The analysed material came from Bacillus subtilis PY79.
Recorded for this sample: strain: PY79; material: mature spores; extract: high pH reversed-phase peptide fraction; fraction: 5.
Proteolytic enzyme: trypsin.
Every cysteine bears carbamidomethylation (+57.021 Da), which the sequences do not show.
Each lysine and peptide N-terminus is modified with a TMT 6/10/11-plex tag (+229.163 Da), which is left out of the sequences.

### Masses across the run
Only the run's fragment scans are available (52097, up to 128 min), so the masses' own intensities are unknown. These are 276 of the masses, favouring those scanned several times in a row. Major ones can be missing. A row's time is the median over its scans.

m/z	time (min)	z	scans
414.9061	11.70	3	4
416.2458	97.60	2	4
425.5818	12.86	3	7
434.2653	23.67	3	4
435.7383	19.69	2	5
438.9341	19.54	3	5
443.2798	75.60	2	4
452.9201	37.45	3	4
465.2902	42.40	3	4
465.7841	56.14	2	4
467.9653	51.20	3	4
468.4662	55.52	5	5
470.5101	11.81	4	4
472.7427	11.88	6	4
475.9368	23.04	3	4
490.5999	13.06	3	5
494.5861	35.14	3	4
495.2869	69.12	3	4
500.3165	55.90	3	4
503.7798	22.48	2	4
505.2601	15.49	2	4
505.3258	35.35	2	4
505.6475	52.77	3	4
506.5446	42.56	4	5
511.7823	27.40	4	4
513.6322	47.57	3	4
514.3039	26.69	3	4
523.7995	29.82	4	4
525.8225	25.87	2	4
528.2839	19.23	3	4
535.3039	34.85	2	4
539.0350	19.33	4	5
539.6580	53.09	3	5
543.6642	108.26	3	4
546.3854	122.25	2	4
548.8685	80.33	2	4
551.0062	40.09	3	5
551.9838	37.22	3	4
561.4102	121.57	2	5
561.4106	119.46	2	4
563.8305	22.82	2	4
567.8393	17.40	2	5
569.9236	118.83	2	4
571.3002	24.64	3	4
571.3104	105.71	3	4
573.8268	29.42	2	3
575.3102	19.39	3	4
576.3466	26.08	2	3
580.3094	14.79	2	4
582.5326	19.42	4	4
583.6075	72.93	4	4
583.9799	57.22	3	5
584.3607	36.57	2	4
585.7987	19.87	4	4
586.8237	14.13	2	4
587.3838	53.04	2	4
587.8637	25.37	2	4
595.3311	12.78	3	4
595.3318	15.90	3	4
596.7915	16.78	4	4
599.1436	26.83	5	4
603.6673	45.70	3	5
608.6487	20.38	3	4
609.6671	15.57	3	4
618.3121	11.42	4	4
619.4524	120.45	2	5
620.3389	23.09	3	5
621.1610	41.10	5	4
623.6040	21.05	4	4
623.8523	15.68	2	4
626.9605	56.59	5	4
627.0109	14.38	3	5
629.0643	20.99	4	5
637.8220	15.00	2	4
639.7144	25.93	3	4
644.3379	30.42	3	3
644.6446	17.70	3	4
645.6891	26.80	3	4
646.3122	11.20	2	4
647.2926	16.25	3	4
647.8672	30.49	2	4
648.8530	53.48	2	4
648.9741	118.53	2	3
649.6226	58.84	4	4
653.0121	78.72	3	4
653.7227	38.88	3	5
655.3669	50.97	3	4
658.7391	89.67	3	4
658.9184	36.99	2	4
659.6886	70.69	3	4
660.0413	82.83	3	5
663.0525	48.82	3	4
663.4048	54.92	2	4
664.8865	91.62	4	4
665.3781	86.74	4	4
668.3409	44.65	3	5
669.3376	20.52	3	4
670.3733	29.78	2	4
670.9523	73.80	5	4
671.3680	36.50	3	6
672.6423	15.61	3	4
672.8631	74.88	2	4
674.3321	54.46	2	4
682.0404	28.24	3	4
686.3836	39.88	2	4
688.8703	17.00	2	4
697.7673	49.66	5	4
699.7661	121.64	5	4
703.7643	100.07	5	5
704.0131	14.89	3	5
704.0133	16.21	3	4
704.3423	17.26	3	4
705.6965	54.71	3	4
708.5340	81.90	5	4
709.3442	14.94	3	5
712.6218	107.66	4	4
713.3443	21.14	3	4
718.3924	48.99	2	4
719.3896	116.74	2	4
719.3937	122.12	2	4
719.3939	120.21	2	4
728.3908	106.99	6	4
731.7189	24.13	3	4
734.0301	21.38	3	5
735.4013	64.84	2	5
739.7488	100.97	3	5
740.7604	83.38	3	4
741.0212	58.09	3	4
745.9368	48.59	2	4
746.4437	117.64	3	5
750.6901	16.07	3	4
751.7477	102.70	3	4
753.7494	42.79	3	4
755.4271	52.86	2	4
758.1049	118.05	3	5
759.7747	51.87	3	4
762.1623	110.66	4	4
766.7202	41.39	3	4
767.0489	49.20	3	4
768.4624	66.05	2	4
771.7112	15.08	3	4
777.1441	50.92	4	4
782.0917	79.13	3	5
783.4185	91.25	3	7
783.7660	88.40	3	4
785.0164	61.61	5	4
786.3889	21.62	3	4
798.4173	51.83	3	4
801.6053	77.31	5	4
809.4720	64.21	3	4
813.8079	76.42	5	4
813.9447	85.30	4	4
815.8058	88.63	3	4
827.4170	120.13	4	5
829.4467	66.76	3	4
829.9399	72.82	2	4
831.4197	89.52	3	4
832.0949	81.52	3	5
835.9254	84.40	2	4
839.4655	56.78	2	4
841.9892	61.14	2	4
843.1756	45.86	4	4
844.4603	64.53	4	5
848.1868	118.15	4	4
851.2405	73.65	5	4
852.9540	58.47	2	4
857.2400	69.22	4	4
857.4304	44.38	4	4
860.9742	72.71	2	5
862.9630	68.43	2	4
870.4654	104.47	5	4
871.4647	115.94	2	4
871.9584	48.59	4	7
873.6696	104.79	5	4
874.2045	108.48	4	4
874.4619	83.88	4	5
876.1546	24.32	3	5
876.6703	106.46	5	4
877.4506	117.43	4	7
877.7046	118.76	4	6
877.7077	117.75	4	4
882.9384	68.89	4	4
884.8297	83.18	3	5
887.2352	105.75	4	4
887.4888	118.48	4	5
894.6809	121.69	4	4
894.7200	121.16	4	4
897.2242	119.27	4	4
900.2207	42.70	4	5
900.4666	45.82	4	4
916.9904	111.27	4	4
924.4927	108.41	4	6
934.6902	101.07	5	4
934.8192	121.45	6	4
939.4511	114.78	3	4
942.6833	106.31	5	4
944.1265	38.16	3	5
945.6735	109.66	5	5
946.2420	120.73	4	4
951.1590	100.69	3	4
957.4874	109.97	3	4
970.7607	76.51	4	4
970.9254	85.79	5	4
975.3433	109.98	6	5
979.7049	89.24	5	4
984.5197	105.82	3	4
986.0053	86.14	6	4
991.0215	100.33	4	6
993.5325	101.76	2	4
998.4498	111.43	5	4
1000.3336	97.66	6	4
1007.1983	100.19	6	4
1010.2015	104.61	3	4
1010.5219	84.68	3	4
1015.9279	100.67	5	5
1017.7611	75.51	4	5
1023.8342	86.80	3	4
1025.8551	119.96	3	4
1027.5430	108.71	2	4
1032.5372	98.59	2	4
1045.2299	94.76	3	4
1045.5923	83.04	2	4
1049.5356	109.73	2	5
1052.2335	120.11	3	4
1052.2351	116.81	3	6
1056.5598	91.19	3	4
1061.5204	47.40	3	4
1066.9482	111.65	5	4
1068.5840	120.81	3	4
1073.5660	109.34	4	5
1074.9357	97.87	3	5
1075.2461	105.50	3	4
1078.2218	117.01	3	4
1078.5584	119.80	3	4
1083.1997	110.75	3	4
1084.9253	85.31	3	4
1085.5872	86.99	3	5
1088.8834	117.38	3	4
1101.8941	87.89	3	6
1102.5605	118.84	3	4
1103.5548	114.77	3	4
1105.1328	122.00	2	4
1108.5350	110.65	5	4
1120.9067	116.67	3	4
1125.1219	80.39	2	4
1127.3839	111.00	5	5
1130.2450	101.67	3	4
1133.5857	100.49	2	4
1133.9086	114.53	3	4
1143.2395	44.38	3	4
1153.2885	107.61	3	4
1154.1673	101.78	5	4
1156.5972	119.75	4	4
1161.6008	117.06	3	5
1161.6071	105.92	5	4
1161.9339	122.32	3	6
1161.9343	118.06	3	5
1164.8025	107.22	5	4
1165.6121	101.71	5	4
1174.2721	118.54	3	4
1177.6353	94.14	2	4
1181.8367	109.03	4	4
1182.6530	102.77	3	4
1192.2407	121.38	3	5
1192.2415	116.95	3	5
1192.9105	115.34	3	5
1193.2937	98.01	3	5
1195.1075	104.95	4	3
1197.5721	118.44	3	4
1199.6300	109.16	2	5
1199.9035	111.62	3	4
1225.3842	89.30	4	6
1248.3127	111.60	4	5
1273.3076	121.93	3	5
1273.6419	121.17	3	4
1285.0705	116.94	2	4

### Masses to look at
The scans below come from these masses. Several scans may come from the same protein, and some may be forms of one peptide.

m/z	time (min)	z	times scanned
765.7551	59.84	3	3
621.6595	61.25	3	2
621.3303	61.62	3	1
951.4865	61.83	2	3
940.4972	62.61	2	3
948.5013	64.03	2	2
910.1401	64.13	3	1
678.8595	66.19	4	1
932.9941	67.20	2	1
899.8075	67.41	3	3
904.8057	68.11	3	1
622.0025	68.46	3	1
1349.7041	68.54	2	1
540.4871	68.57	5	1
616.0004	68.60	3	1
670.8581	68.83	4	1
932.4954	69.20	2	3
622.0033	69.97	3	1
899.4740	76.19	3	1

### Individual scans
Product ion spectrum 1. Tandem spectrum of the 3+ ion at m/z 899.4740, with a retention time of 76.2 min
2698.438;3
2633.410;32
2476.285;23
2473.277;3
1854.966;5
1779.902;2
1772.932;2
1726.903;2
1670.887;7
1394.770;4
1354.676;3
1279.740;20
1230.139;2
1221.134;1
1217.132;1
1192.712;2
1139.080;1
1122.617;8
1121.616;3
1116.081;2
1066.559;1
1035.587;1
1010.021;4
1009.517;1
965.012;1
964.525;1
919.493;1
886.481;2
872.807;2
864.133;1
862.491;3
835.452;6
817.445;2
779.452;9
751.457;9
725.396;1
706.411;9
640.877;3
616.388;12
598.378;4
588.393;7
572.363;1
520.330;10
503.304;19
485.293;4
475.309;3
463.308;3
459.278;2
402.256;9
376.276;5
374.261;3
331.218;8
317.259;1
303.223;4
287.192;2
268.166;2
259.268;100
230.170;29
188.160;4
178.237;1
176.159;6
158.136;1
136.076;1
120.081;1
Matched peaks: 376.276 y1, 463.308 y2, 520.330 y3, 706.411 y4, 835.452 y5, 1192.712 y6, 1279.740 y7, 331.218 b1, 402.256 b2, 503.304 b3, 616.388 b4, 779.452 b5, 817.445 y5-H2O, 1139.080 y15-H2O++, 485.293 b3-H2O, 598.378 b4-H2O, 862.491 b6-CH4SO, 1009.517 b7-H2O, 303.223 a1, 374.261 a2, 475.309 a3, 588.393 a4, 751.457 a5, 120.081 imm F, 136.076 imm Y, 230.170 whole tag
Best match: TATIYM[Oxidation]TFENSKEWGSK 90%
Source protein: Spore coat protein GerQ (gerQ, P39620)

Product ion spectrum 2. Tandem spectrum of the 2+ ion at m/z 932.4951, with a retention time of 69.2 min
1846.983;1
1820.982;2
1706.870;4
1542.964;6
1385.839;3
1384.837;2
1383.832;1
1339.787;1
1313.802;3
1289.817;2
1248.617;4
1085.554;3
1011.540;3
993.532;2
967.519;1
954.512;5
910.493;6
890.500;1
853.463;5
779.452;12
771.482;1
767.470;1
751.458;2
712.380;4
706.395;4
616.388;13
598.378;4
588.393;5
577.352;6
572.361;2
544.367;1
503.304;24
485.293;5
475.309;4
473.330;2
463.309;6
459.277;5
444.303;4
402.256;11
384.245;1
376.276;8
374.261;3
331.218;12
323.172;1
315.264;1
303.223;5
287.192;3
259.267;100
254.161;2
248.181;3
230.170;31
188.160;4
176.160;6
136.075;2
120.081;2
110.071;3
Against scan 1, the neutral mass is about 832.42 Da lighter. The peaks in common include scan 1's b1, b2, b3, b4, b5, y1 and y2.
Matched peaks: 376.276 y1, 463.309 y2, 577.352 y3, 706.395 y4, 853.463 y5, 954.512 y6, 1085.554 y7, 1248.617 y8, 331.218 b1, 402.256 b2, 503.304 b3, 616.388 b4, 779.452 b5, 910.493 b6, 1011.540 b7, 384.245 b2-H2O, 485.293 b3-H2O, 598.378 b4-H2O, 993.532 b7-H2O, 303.223 a1, 374.261 a2, 475.309 a3, 588.393 a4, 751.458 a5, 120.081 imm F, 136.075 imm Y, 230.170 whole tag
Best match: TATIYMTFENSK 90%
Source protein: Spore coat protein GerQ (gerQ, P39620)

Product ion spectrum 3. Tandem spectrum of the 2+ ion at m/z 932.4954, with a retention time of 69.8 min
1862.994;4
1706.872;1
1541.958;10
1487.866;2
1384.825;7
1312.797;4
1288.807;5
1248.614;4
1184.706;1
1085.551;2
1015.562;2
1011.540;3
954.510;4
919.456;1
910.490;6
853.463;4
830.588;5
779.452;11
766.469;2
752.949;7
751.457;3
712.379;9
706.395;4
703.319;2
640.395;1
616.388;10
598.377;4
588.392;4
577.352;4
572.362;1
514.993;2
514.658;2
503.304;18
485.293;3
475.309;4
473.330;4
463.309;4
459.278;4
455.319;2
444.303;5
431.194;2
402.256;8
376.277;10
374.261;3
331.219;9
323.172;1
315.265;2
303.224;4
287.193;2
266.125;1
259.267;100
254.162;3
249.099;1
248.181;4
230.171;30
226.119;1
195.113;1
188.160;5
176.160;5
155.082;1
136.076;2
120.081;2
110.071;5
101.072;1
The same precursor as scan 2. Shared peaks include scan 2's y1, y2, y3, y4, y5, y6, y7 and y8.
Matched peaks: 376.277 y1, 463.309 y2, 577.352 y3, 706.395 y4, 853.463 y5, 954.510 y6, 1085.551 y7, 1248.614 y8, 331.219 b1, 402.256 b2, 503.304 b3, 616.388 b4, 779.452 b5, 910.490 b6, 1011.540 b7, 485.293 b3-H2O, 598.377 b4-H2O, 303.224 a1, 374.261 a2, 475.309 a3, 588.392 a4, 751.457 a5, 120.081 imm F, 136.076 imm Y, 230.171 whole tag
Best match: TATIYMTFENSK 90%
Source protein: Spore coat protein GerQ (gerQ, P39620)

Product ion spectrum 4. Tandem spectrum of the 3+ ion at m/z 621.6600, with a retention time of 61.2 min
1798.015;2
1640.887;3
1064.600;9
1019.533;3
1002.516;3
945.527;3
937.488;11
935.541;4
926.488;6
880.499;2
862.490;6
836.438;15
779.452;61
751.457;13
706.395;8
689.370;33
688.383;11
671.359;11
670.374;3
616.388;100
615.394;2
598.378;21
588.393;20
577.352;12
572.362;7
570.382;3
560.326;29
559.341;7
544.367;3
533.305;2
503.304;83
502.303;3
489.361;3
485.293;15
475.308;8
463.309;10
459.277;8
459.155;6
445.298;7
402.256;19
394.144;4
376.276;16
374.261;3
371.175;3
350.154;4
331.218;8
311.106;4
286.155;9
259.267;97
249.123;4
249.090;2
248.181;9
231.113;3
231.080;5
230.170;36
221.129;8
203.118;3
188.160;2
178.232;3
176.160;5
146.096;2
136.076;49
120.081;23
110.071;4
Matched peaks: no assignments
Best match: no confident match

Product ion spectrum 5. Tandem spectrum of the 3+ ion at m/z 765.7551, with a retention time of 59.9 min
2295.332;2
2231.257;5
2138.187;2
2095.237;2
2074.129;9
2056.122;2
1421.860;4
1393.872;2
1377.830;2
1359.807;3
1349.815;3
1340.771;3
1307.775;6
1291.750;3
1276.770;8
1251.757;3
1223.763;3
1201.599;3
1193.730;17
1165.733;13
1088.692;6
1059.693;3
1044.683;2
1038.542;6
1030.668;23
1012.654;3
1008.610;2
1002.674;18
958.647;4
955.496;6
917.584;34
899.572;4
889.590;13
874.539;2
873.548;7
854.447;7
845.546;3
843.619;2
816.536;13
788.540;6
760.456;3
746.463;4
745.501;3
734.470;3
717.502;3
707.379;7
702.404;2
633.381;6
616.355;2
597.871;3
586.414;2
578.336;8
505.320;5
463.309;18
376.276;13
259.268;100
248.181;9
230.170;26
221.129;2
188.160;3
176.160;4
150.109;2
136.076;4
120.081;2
Matched peaks: 376.276 y1, 463.309 y2, 578.336 y3, 707.379 y4, 854.447 y5, 955.496 y6, 745.501 b3, 816.536 b4, 917.584 b5, 1030.668 b6, 1193.730 b7, 1340.771 b8, 1201.599 y8-CH4SO, 899.572 b5-H2O, 1012.654 b6-H2O, 1276.770 b8-CH4SO, 717.502 a3, 788.540 a4, 889.590 a5, 1002.674 a6, 1165.733 a7, 120.081 imm F, 136.076 imm Y, 230.170 whole tag
Best match: GKTATIYM[Oxidation]TFEN[Deamidated]SK 99%
Source protein: Spore coat protein GerQ (gerQ, P39620)

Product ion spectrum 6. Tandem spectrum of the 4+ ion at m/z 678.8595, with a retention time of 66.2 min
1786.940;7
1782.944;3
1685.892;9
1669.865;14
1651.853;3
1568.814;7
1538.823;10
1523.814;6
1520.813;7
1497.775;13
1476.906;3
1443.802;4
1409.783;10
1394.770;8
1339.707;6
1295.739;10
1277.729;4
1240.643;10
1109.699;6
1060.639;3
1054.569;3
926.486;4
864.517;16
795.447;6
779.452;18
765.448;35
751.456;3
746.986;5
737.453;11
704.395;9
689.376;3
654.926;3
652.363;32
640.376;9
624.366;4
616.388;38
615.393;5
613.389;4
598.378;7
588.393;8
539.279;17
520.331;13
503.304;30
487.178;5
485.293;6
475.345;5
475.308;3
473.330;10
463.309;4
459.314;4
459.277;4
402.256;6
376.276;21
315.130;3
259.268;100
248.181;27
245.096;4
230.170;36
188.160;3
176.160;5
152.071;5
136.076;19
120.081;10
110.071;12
Relative to scan 1, the neutral mass is about 16.01 Da heavier. Shared peaks include scan 1's b2, b3, b4, b5, y1, y2 and y3. Moved by the same mass: scan 1's y7 to 1295.739.
Matched peaks: 376.276 y1, 463.309 y2, 520.331 y3, 1295.739 y7, 1409.783 y8, 1538.823 y9, 1685.892 y10, 1786.940 y11, 402.256 b2, 503.304 b3, 616.388 b4, 779.452 b5, 926.486 b6, 704.395 y4-H2O, 1277.729 y7-H2O, 1520.813 y9-H2O, 485.293 b3-H2O, 598.378 b4-H2O, 475.308 a3, 588.393 a4, 751.456 a5, 120.081 imm F, 136.076 imm Y, 230.170 whole tag
Best match: TATIYM[Oxidation]TFENSKEW[Oxidation]GSK 70% or anything else 30%
Source protein: Spore coat protein GerQ (gerQ, P39620), if the peptide is right

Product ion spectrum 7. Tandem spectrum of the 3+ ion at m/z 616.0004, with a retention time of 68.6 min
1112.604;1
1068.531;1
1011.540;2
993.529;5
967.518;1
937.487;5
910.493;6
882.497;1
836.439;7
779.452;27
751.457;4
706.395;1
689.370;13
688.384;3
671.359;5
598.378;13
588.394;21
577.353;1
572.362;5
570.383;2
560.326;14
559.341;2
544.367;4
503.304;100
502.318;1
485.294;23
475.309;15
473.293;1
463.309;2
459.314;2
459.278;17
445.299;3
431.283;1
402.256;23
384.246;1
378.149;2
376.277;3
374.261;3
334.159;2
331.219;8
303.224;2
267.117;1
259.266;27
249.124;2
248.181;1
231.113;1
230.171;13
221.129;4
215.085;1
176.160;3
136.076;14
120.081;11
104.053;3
Matched peaks: no assignments
Best match: no confident match

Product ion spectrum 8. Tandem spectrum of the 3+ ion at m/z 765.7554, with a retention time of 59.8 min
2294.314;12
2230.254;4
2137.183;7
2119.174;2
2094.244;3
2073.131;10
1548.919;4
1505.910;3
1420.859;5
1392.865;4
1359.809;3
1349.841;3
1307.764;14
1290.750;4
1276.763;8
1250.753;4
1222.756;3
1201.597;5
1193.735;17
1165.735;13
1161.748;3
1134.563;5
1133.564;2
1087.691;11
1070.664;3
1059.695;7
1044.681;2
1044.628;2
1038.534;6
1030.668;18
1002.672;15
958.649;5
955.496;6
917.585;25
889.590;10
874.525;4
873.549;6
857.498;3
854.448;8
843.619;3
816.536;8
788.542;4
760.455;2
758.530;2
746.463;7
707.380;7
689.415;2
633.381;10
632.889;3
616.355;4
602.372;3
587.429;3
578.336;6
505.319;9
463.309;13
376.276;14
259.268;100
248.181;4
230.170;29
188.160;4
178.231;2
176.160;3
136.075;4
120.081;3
The same precursor as scan 5 and at about the same time. Recurring here: scan 5's b6, b7, y1, y2, y3, y4, y5 and y6.
Matched peaks: 376.276 y1, 463.309 y2, 578.336 y3, 707.380 y4, 854.448 y5, 955.496 y6, 816.536 b4, 917.585 b5, 1030.668 b6, 1193.735 b7, 1038.534 y7-CH4SO, 1201.597 y8-CH4SO, 1276.763 b8-CH4SO, 788.542 a4, 889.590 a5, 1002.672 a6, 1165.735 a7, 120.081 imm F, 136.075 imm Y, 230.170 whole tag
Best match: GKTATIYM[Oxidation]TFEN[Deamidated]SK 99%
Source protein: Spore coat protein GerQ (gerQ, P39620)

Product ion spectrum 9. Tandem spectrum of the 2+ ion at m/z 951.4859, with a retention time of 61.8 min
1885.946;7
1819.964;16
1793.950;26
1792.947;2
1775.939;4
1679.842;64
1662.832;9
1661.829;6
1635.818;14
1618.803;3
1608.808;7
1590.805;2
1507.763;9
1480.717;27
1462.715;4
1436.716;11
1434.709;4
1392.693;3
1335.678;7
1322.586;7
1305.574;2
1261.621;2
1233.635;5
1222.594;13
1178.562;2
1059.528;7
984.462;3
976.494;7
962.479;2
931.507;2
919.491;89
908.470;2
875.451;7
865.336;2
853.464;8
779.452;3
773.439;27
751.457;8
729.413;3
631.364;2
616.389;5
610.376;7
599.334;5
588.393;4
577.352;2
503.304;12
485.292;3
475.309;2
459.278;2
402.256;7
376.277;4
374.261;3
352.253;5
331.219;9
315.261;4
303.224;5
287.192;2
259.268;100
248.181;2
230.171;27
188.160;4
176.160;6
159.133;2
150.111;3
Matched peaks: 376.277 y1, 577.352 y3, 875.451 y5, 976.494 y6, 331.219 b1, 402.256 b2, 503.304 b3, 616.389 b4, 779.452 b5, 1059.528 y7-CH4SO, 1222.594 y8-CH4SO, 1335.678 y9-CH4SO, 1507.763 y11-CH4SO, 485.292 b3-H2O, 908.470 b6-H2O, 1462.715 b11-CH4SO, 303.224 a1, 374.261 a2, 475.309 a3, 588.393 a4, 751.457 a5, 919.491 prec-CH4SO++, 230.171 whole tag
Best match: TATIYM[Oxidation]TFENSK plus a sodium ion in place of a proton (+21.982 Da), site not determined 40% or anything else 60%
Source protein: Spore coat protein GerQ (gerQ, P39620), if the peptide is right

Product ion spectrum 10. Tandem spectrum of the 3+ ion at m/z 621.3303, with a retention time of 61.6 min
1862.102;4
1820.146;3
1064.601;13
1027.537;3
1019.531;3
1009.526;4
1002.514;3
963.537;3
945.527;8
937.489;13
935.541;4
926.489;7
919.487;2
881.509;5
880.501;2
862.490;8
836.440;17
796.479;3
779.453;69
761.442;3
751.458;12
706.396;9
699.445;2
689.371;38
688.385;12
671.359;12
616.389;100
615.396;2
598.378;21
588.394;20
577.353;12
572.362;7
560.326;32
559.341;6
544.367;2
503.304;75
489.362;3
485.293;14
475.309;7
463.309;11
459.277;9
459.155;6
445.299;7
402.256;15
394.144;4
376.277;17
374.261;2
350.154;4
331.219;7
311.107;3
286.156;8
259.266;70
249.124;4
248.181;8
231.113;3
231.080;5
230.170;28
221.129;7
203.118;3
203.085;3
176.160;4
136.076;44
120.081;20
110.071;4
Relative to scan 2, this peptide measures about 2.01 Da lighter. Recurring here: scan 2's b2, b3, b4, b5, y1, y2, y3 and y4. Shifted by that mass: that scan's b7 to 1009.526.
Matched peaks: 376.277 y1, 463.309 y2, 577.353 y3, 706.396 y4, 331.219 b1, 402.256 b2, 503.304 b3, 616.389 b4, 779.453 b5, 926.489 b6, 1009.526 b7, 445.299 y2-H2O, 559.341 y3-H2O, 560.326 y3-NH3, 688.385 y4-H2O, 689.371 y4-NH3, 836.440 y5-NH3, 485.293 b3-H2O, 598.378 b4-H2O, 761.442 b5-H2O, 862.490 b6-CH4SO, 945.527 b7-CH4SO, 374.261 a2, 475.309 a3, 588.394 a4, 751.458 a5, 203.085 int. M[Oxidation]T[Dehydrated]-CO, 203.118 int. T[Dehydrated]F-CO, 231.080 int. M[Oxidation]T[Dehydrated], 231.113 int. T[Dehydrated]F, 311.107 int. YM[Oxidation], 394.144 int. YM[Oxidation]T[Dehydrated], 120.081 imm F, 136.076 imm Y, 230.170 whole tag
Best match: TATIYM[Oxidation]T[Dehydrated]FENSK 60% or TATIYM[Oxidation]TFE[Dehydrated]NSK 25% or anything else 15%
The fragments leave the site open.
Source protein: Spore coat protein GerQ (gerQ, P39620)

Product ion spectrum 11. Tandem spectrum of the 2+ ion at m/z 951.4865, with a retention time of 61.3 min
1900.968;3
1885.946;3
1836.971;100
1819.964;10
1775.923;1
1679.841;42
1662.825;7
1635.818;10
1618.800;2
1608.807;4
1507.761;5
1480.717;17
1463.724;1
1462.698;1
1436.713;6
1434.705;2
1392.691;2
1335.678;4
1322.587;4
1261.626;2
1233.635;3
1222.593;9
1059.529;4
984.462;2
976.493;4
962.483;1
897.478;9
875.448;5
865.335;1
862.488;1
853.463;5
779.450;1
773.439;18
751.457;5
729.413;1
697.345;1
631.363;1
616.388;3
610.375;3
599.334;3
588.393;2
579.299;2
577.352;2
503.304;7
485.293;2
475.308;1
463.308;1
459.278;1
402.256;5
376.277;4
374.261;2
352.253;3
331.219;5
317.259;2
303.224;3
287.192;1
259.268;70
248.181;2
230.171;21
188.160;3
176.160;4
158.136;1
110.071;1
Matched peaks: 376.277 y1, 463.308 y2, 577.352 y3, 875.448 y5, 976.493 y6, 331.219 b1, 402.256 b2, 503.304 b3, 616.388 b4, 779.450 b5, 1059.529 y7-CH4SO, 1222.593 y8-CH4SO, 1335.678 y9-CH4SO, 1507.761 y11-CH4SO, 485.293 b3-H2O, 862.488 b6-CH4SO, 1261.626 b9-CH4SO, 1462.698 b11-CH4SO, 303.224 a1, 374.261 a2, 475.308 a3, 588.393 a4, 751.457 a5, 230.171 whole tag
Best match: TATIYM[Oxidation]TFENSK + a sodium ion in place of a proton (+21.982 Da) (site open) 40% or anything else 60%
Source protein: Spore coat protein GerQ (gerQ, P39620), if the peptide is right

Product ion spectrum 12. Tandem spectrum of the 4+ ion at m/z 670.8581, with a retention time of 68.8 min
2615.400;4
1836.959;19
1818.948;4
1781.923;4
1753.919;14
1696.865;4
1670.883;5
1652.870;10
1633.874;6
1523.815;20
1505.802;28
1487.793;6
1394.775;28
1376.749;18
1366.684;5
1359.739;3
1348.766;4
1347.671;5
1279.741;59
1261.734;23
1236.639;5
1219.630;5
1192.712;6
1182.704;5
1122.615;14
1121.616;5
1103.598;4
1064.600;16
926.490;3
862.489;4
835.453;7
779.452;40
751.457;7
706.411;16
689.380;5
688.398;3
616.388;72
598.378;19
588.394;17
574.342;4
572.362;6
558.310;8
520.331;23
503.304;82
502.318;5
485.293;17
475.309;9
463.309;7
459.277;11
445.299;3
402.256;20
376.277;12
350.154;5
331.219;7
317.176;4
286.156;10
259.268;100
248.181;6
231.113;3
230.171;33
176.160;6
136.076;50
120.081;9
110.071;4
Compared with scan 1, this peptide measures about 16.00 Da lighter. The peaks in common include scan 1's b5, y1, y2, y3, y4, y5, y6 and y7.
Matched peaks: 376.277 y1, 463.309 y2, 520.331 y3, 706.411 y4, 835.453 y5, 1192.712 y6, 1279.741 y7, 331.219 b1, 402.256 b2, 503.304 b3, 616.388 b4, 779.452 b5, 445.299 y2-H2O, 502.318 y3-H2O, 688.398 y4-H2O, 689.380 y4-NH3, 1261.734 y7-H2O, 1376.749 y8-NH3, 1505.802 y9-NH3, 1652.870 y10-NH3, 1753.919 y11-NH3, 485.293 b3-H2O, 598.378 b4-H2O, 475.309 a3, 588.394 a4, 751.457 a5, 574.342 int. SKE, 120.081 imm F, 136.076 imm Y, 230.171 whole tag
Best match: TATIYMTFENSKEWGSK 90%
Source protein: Spore coat protein GerQ (gerQ, P39620)

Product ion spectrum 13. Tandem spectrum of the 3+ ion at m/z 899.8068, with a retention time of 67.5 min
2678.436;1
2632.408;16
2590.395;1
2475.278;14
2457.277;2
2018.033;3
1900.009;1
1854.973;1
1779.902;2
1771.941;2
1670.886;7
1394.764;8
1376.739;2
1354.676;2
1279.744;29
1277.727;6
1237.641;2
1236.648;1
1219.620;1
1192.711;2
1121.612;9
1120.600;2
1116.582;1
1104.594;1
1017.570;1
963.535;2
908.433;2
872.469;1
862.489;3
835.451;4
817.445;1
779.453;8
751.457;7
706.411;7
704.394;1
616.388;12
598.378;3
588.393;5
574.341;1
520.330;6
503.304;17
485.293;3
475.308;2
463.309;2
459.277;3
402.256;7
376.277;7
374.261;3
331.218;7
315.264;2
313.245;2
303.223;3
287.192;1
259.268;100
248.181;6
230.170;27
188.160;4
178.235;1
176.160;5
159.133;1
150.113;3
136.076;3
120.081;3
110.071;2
Against scan 1, the neutral mass is about 1.00 Da heavier. The peaks in common include scan 1's b5, y1, y2, y3, y4, y5, y6 and y7.
Matched peaks: 376.277 y1, 463.309 y2, 520.330 y3, 706.411 y4, 835.451 y5, 1192.711 y6, 1279.744 y7, 1394.764 y8, 1670.886 y10, 1771.941 y11, 331.218 b1, 402.256 b2, 503.304 b3, 616.388 b4, 779.453 b5, 817.445 y5-H2O, 1854.973 y12-CH4SO, 2018.033 y13-CH4SO, 485.293 b3-H2O, 598.378 b4-H2O, 862.489 b6-CH4SO, 963.535 b7-CH4SO, 1354.676 b10-CH4SO, 303.223 a1, 374.261 a2, 475.308 a3, 588.393 a4, 751.457 a5, 574.341 int. SKE, 120.081 imm F, 136.076 imm Y, 230.170 whole tag
Best match: TATIYM[Oxidation]TFEN[Deamidated]SKEWGSK 99%
Source protein: Spore coat protein GerQ (gerQ, P39620)

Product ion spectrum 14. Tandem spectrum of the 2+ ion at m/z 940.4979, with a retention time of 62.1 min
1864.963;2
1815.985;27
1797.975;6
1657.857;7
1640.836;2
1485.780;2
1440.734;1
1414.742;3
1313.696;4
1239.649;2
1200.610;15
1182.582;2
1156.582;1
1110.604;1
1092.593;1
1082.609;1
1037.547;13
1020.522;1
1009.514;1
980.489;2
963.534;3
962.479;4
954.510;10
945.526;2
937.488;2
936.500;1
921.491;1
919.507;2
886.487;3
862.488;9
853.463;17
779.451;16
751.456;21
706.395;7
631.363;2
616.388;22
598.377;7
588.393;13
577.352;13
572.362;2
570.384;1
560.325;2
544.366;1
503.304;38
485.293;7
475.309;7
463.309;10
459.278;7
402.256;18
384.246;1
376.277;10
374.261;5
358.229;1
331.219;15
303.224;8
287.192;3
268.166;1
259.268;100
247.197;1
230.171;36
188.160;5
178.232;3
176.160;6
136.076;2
Relative to scan 3, the neutral mass is about 16.00 Da heavier. The peaks in common include that scan's b4, b5, y1, y2, y3, y4, y5 and y6.
Matched peaks: 376.277 y1, 463.309 y2, 577.352 y3, 706.395 y4, 853.463 y5, 954.510 y6, 331.219 b1, 402.256 b2, 503.304 b3, 616.388 b4, 779.451 b5, 560.325 y3-NH3, 936.500 y6-H2O, 937.488 y6-NH3, 1037.547 y7-CH4SO, 1200.610 y8-CH4SO, 1313.696 y9-CH4SO, 1414.742 y10-CH4SO, 1485.780 y11-CH4SO, 384.246 b2-H2O, 485.293 b3-H2O, 598.377 b4-H2O, 862.488 b6-CH4SO, 963.534 b7-CH4SO, 1110.604 b8-CH4SO, 1239.649 b9-CH4SO, 303.224 a1, 374.261 a2, 475.309 a3, 588.393 a4, 751.456 a5, 136.076 imm Y, 230.171 whole tag
Best match: TATIYM[Oxidation]TFENSK 99%
Source protein: Spore coat protein GerQ (gerQ, P39620)

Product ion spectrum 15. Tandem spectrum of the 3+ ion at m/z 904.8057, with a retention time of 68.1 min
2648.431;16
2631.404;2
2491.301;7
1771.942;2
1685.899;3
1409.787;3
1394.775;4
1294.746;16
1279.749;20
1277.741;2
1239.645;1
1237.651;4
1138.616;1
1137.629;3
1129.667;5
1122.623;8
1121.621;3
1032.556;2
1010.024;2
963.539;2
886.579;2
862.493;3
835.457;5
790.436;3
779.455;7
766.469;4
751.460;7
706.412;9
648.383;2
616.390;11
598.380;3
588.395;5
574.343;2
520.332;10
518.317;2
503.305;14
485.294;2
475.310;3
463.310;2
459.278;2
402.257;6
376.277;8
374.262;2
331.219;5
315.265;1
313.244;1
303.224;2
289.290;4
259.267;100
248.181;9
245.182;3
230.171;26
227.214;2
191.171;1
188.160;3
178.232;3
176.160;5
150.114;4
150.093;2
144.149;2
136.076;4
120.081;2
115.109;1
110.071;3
Matched peaks: no assignments
Best match: unassigned

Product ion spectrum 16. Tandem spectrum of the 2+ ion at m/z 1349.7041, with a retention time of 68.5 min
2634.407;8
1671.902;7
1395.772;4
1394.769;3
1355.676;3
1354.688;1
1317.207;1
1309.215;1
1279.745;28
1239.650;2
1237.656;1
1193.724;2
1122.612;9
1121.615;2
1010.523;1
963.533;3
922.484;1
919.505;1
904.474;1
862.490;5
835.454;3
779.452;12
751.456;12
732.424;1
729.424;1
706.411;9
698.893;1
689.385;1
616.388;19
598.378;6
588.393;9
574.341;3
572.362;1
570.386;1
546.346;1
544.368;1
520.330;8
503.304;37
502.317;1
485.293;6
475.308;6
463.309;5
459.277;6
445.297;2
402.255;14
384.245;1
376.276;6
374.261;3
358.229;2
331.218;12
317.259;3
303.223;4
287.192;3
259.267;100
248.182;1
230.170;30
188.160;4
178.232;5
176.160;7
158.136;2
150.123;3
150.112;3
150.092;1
Matched peaks: 376.276 y1, 463.309 y2, 520.330 y3, 706.411 y4, 835.454 y5, 1279.745 y7, 1394.769 y8, 331.218 b1, 402.255 b2, 503.304 b3, 616.388 b4, 779.452 b5, 445.297 y2-H2O, 502.317 y3-H2O, 689.385 y4-NH3, 384.245 b2-H2O, 485.293 b3-H2O, 598.378 b4-H2O, 862.490 b6-CH4SO, 963.533 b7-CH4SO, 1239.650 b9-CH4SO, 303.223 a1, 374.261 a2, 475.308 a3, 588.393 a4, 751.456 a5, 1317.207 prec-CH4SO++, 574.341 int. SKE, 230.170 whole tag, 1395.772 y8 13C
Best match: TATIYM[Oxidation]TFEN[Deamidated]SKEWGSK isolated at M+1 90%
Source protein: Spore coat protein GerQ (gerQ, P39620)

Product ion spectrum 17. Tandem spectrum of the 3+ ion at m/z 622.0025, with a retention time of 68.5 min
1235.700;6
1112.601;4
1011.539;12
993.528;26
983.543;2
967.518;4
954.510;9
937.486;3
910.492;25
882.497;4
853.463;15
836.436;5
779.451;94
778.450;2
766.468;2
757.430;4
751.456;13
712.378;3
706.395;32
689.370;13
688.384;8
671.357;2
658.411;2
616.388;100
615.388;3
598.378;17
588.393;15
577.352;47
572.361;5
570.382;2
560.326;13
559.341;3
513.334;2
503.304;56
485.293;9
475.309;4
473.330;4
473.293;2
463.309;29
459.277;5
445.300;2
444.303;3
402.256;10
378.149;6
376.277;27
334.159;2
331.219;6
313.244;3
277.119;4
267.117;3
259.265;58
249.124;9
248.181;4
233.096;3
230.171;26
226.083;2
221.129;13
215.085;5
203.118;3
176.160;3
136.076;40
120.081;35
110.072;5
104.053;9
The same neutral mass as scan 3, in a different charge state. The peaks in common include scan 3's b6, b7, y1, y2, y3, y4, y5 and y6.
Matched peaks: 376.277 y1, 463.309 y2, 577.352 y3, 706.395 y4, 853.463 y5, 954.510 y6, 331.219 b1, 402.256 b2, 503.304 b3, 616.388 b4, 779.451 b5, 910.492 b6, 1011.539 b7, 445.300 y2-H2O, 559.341 y3-H2O, 560.326 y3-NH3, 688.384 y4-H2O, 689.370 y4-NH3, 836.436 y5-NH3, 937.486 y6-NH3, 485.293 b3-H2O, 598.378 b4-H2O, 993.528 b7-H2O, 475.309 a3, 588.393 a4, 751.456 a5, 882.497 a6, 983.543 a7, 215.085 int. MT-H2O, 221.129 int. TF-CO, 233.096 int. MT, 249.124 int. TF, 277.119 int. FE, 104.053 imm M, 120.081 imm F, 136.076 imm Y, 230.171 whole tag
Best match: TATIYMTFENSK 99%
Source protein: Spore coat protein GerQ (gerQ, P39620)

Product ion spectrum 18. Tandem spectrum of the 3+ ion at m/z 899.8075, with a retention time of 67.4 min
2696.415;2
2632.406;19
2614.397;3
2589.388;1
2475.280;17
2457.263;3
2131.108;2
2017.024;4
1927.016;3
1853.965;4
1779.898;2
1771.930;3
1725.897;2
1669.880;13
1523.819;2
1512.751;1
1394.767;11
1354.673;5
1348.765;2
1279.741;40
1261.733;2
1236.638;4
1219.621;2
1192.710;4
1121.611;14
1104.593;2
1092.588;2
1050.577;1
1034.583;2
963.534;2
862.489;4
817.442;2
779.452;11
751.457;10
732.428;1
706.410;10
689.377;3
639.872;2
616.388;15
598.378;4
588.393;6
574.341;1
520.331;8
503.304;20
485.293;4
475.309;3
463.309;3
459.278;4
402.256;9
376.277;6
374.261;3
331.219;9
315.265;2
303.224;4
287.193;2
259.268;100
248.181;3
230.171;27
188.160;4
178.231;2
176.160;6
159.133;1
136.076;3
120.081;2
Same precursor as scan 13 and at about the same time. The peaks in common include that scan's y1, y2, y3, y4, y6, y7, y8 and y11.
Matched peaks: 376.277 y1, 463.309 y2, 520.331 y3, 706.410 y4, 1192.710 y6, 1279.741 y7, 1394.767 y8, 1523.819 y9, 1771.930 y11, 331.219 b1, 402.256 b2, 503.304 b3, 616.388 b4, 779.452 b5, 689.377 y4-NH3, 817.442 y5-H2O, 1261.733 y7-H2O, 2131.108 y14-CH4SO, 485.293 b3-H2O, 598.378 b4-H2O, 862.489 b6-CH4SO, 963.534 b7-CH4SO, 1354.673 b10-CH4SO, 303.224 a1, 374.261 a2, 475.309 a3, 588.393 a4, 751.457 a5, 574.341 int. SKE, 120.081 imm F, 136.076 imm Y, 230.171 whole tag
Best match: TATIYM[Oxidation]TFEN[Deamidated]SKEWGSK 99%
Source protein: Spore coat protein GerQ (gerQ, P39620)

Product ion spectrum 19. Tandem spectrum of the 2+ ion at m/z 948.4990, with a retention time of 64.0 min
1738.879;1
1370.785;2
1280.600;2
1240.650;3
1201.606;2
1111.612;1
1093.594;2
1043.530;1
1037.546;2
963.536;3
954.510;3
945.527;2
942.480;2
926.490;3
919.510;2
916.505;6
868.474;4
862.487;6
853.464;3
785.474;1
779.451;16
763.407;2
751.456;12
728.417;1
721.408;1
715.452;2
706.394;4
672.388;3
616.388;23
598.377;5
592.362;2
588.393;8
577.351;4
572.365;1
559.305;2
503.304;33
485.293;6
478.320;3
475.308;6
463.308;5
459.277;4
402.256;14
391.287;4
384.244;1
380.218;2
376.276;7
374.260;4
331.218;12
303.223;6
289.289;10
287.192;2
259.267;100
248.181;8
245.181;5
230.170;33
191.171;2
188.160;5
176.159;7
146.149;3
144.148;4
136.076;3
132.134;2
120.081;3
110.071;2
Compared with scan 17, the neutral mass is about 32.00 Da heavier. The peaks in common include scan 17's b4, b5, y1, y2, y3, y4, y5 and y6. Shifted by that mass: that scan's b6 to 942.480, b7 to 1043.530.
Matched peaks: 376.276 y1, 463.308 y2, 577.351 y3, 706.394 y4, 853.464 y5, 954.510 y6, 1280.600 y8, 331.218 b1, 402.256 b2, 503.304 b3, 616.388 b4, 779.451 b5, 942.480 b6, 1043.530 b7, 384.244 b2-H2O, 485.293 b3-H2O, 598.377 b4-H2O, 303.223 a1, 374.260 a2, 475.308 a3, 588.393 a4, 751.456 a5, 120.081 imm F, 136.076 imm Y, 230.170 whole tag
Best match: TATIYM[Dioxidation]TFENSK 90%
Source protein: Spore coat protein GerQ (gerQ, P39620)

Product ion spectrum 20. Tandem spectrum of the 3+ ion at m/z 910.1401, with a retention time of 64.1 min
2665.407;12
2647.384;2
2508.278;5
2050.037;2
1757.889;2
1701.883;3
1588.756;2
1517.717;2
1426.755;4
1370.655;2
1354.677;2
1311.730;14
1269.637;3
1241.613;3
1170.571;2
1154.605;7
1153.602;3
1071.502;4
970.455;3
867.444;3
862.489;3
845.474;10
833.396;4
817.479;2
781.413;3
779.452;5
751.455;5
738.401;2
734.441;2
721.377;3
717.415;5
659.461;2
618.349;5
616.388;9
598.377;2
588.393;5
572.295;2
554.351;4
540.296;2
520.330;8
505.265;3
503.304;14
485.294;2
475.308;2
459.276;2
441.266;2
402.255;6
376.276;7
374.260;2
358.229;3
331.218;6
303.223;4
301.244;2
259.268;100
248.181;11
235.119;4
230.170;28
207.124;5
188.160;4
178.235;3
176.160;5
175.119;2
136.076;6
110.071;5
Compared with scan 1, this peptide measures about 32.00 Da heavier. The peaks in common include that scan's b1, b2, b3, b4, b5, y1 and y3. Shifted by that mass: scan 1's y4 to 738.401, y5 to 867.444, y7 to 1311.730.
Matched peaks: 376.276 y1, 520.330 y3, 738.401 y4, 867.444 y5, 1311.730 y7, 1701.883 y10, 331.218 b1, 402.255 b2, 503.304 b3, 616.388 b4, 779.452 b5, 721.377 y4-NH3, 485.294 b3-H2O, 598.377 b4-H2O, 862.489 b6-CH4SO, 303.223 a1, 374.260 a2, 475.308 a3, 588.393 a4, 751.455 a5, 136.076 imm Y, 230.170 whole tag
Best match: TATIYM[Oxidation]TFENSKEW[Dioxidation]GSK 90%
Source protein: Spore coat protein GerQ (gerQ, P39620)

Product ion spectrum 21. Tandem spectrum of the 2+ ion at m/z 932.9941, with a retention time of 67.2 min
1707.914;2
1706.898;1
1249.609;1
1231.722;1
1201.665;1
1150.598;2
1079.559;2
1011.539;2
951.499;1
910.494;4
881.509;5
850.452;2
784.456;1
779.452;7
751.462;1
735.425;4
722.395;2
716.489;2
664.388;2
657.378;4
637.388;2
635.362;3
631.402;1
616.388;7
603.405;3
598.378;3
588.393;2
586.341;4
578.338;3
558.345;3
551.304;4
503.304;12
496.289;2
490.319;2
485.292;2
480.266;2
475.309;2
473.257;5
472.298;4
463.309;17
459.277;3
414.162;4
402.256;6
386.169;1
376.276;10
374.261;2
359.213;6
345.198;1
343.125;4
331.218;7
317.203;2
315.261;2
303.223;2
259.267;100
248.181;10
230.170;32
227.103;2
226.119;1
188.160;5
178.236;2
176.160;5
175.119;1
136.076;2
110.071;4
Compared with scan 17, the neutral mass is about 0.99 Da heavier. Recurring here: scan 17's b2, b3, b4, b5, b6, b7, y1 and y2. Shifted by that mass: scan 17's y3 to 578.338.
Matched peaks: 376.276 y1, 463.309 y2, 578.338 y3, 1249.609 y8, 331.218 b1, 402.256 b2, 503.304 b3, 616.388 b4, 779.452 b5, 910.494 b6, 1011.539 b7, 485.292 b3-H2O, 598.378 b4-H2O, 303.223 a1, 374.261 a2, 475.309 a3, 588.393 a4, 136.076 imm Y, 230.170 whole tag
Best match: TATIYMTFEN[Deamidated]SK 99%
Source protein: Spore coat protein GerQ (gerQ, P39620)

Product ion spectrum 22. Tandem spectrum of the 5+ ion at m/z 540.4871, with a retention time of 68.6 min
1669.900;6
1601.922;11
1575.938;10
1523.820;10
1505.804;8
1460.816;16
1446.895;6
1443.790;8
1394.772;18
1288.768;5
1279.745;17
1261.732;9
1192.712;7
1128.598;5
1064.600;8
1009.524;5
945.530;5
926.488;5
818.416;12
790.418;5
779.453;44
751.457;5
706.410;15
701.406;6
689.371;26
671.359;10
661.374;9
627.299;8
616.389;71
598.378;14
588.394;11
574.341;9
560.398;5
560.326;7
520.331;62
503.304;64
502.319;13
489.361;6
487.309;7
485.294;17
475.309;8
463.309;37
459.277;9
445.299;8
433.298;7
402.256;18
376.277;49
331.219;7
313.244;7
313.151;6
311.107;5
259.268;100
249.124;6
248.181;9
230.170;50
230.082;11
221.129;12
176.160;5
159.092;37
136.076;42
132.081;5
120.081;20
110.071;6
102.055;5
Matched peaks: 376.277 y1, 463.309 y2, 520.331 y3, 706.410 y4, 1192.712 y6, 1279.745 y7, 1394.772 y8, 1523.820 y9, 331.219 b1, 402.256 b2, 503.304 b3, 616.389 b4, 779.453 b5, 926.488 b6, 445.299 y2-H2O, 502.319 y3-H2O, 1261.732 y7-H2O, 1505.804 y9-H2O, 485.294 b3-H2O, 598.378 b4-H2O, 1009.524 b7-H2O, 475.309 a3, 588.394 a4, 751.457 a5, 221.129 int. TF-CO, 249.124 int. TF, 311.107 int. YM[Oxidation], 487.309 int. KE, 560.326 int. N[Deamidated]SK, 574.341 int. SKE, 689.371 int. EN[Deamidated]SK, 102.055 imm E, 120.081 imm F, 136.076 imm Y, 159.092 imm W, 230.170 whole tag
Best match: TATIYM[Oxidation]TFEN[Deamidated]SKEWGSK isolated at M+1 90%
Source protein: Spore coat protein GerQ (gerQ, P39620)

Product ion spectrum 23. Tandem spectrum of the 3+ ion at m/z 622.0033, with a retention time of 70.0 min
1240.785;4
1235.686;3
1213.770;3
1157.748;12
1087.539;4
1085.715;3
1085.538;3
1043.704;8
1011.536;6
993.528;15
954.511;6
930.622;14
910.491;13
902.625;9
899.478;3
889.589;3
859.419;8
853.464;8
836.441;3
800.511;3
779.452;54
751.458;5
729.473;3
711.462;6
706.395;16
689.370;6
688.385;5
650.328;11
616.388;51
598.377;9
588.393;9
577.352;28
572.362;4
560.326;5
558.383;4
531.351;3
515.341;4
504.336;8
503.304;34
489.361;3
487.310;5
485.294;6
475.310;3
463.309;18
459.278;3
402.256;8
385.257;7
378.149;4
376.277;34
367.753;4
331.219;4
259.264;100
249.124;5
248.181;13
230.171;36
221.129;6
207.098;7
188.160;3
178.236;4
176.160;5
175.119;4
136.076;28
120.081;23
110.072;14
Same precursor as scan 17, but 2 min later. The peaks in common include scan 17's b6, b7, y1, y2, y3, y4, y5 and y6.
Matched peaks: 376.277 y1, 463.309 y2, 577.352 y3, 706.395 y4, 853.464 y5, 954.511 y6, 331.219 b1, 402.256 b2, 503.304 b3, 616.388 b4, 779.452 b5, 910.491 b6, 1011.536 b7, 560.326 y3-NH3, 688.385 y4-H2O, 689.370 y4-NH3, 836.441 y5-NH3, 485.294 b3-H2O, 598.377 b4-H2O, 993.528 b7-H2O, 475.310 a3, 588.393 a4, 751.458 a5, 221.129 int. TF-CO, 249.124 int. TF, 120.081 imm F, 136.076 imm Y, 230.171 whole tag
Best match: TATIYMTFENSK 99%
Source protein: Spore coat protein GerQ (gerQ, P39620)

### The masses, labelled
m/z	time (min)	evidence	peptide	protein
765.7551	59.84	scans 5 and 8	GKTATIYM[Oxidation]TFEN[Deamidated]SK	gerQ
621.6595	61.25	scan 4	unlabelled	-
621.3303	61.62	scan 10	TATIYM[Oxidation]T[Dehydrated]FENSK (site uncertain)	gerQ
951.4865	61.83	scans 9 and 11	TATIYM[Oxidation]TFENSK, carrying a sodium ion in place of a proton (+21.982 Da) at an undetermined site (only a guess)	gerQ, if the peptide is right
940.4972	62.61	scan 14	TATIYM[Oxidation]TFENSK	gerQ
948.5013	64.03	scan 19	TATIYM[Dioxidation]TFENSK	gerQ
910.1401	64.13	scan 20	TATIYM[Oxidation]TFENSKEW[Dioxidation]GSK	gerQ
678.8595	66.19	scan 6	TATIYM[Oxidation]TFENSKEW[Oxidation]GSK (uncertain)	gerQ, if the peptide is right
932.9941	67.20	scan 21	TATIYMTFEN[Deamidated]SK	gerQ
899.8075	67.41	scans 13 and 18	TATIYM[Oxidation]TFEN[Deamidated]SKEWGSK	gerQ
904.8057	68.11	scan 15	unlabelled	-
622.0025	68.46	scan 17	TATIYMTFENSK	gerQ
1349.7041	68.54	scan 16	TATIYM[Oxidation]TFEN[Deamidated]SKEWGSK isolated at M+1	gerQ
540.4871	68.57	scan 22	TATIYM[Oxidation]TFEN[Deamidated]SKEWGSK isolated at M+1	gerQ
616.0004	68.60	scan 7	unlabelled	-
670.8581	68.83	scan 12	TATIYMTFENSKEWGSK	gerQ
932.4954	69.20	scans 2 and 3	TATIYMTFENSK	gerQ
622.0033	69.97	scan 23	TATIYMTFENSK	gerQ
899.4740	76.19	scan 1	TATIYM[Oxidation]TFENSKEWGSK	gerQ

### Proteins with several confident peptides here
- Scans 1, 2, 3, 5, 8, 10, 12, 13, 14, 16, 17, 18, 19, 20, 21, 22 and 23: 3 peptides of Spore coat protein GerQ (gerQ, P39620). These scans cover residues 108-126 of its 181 residues. Scans 6, 9 and 11 may belong here too.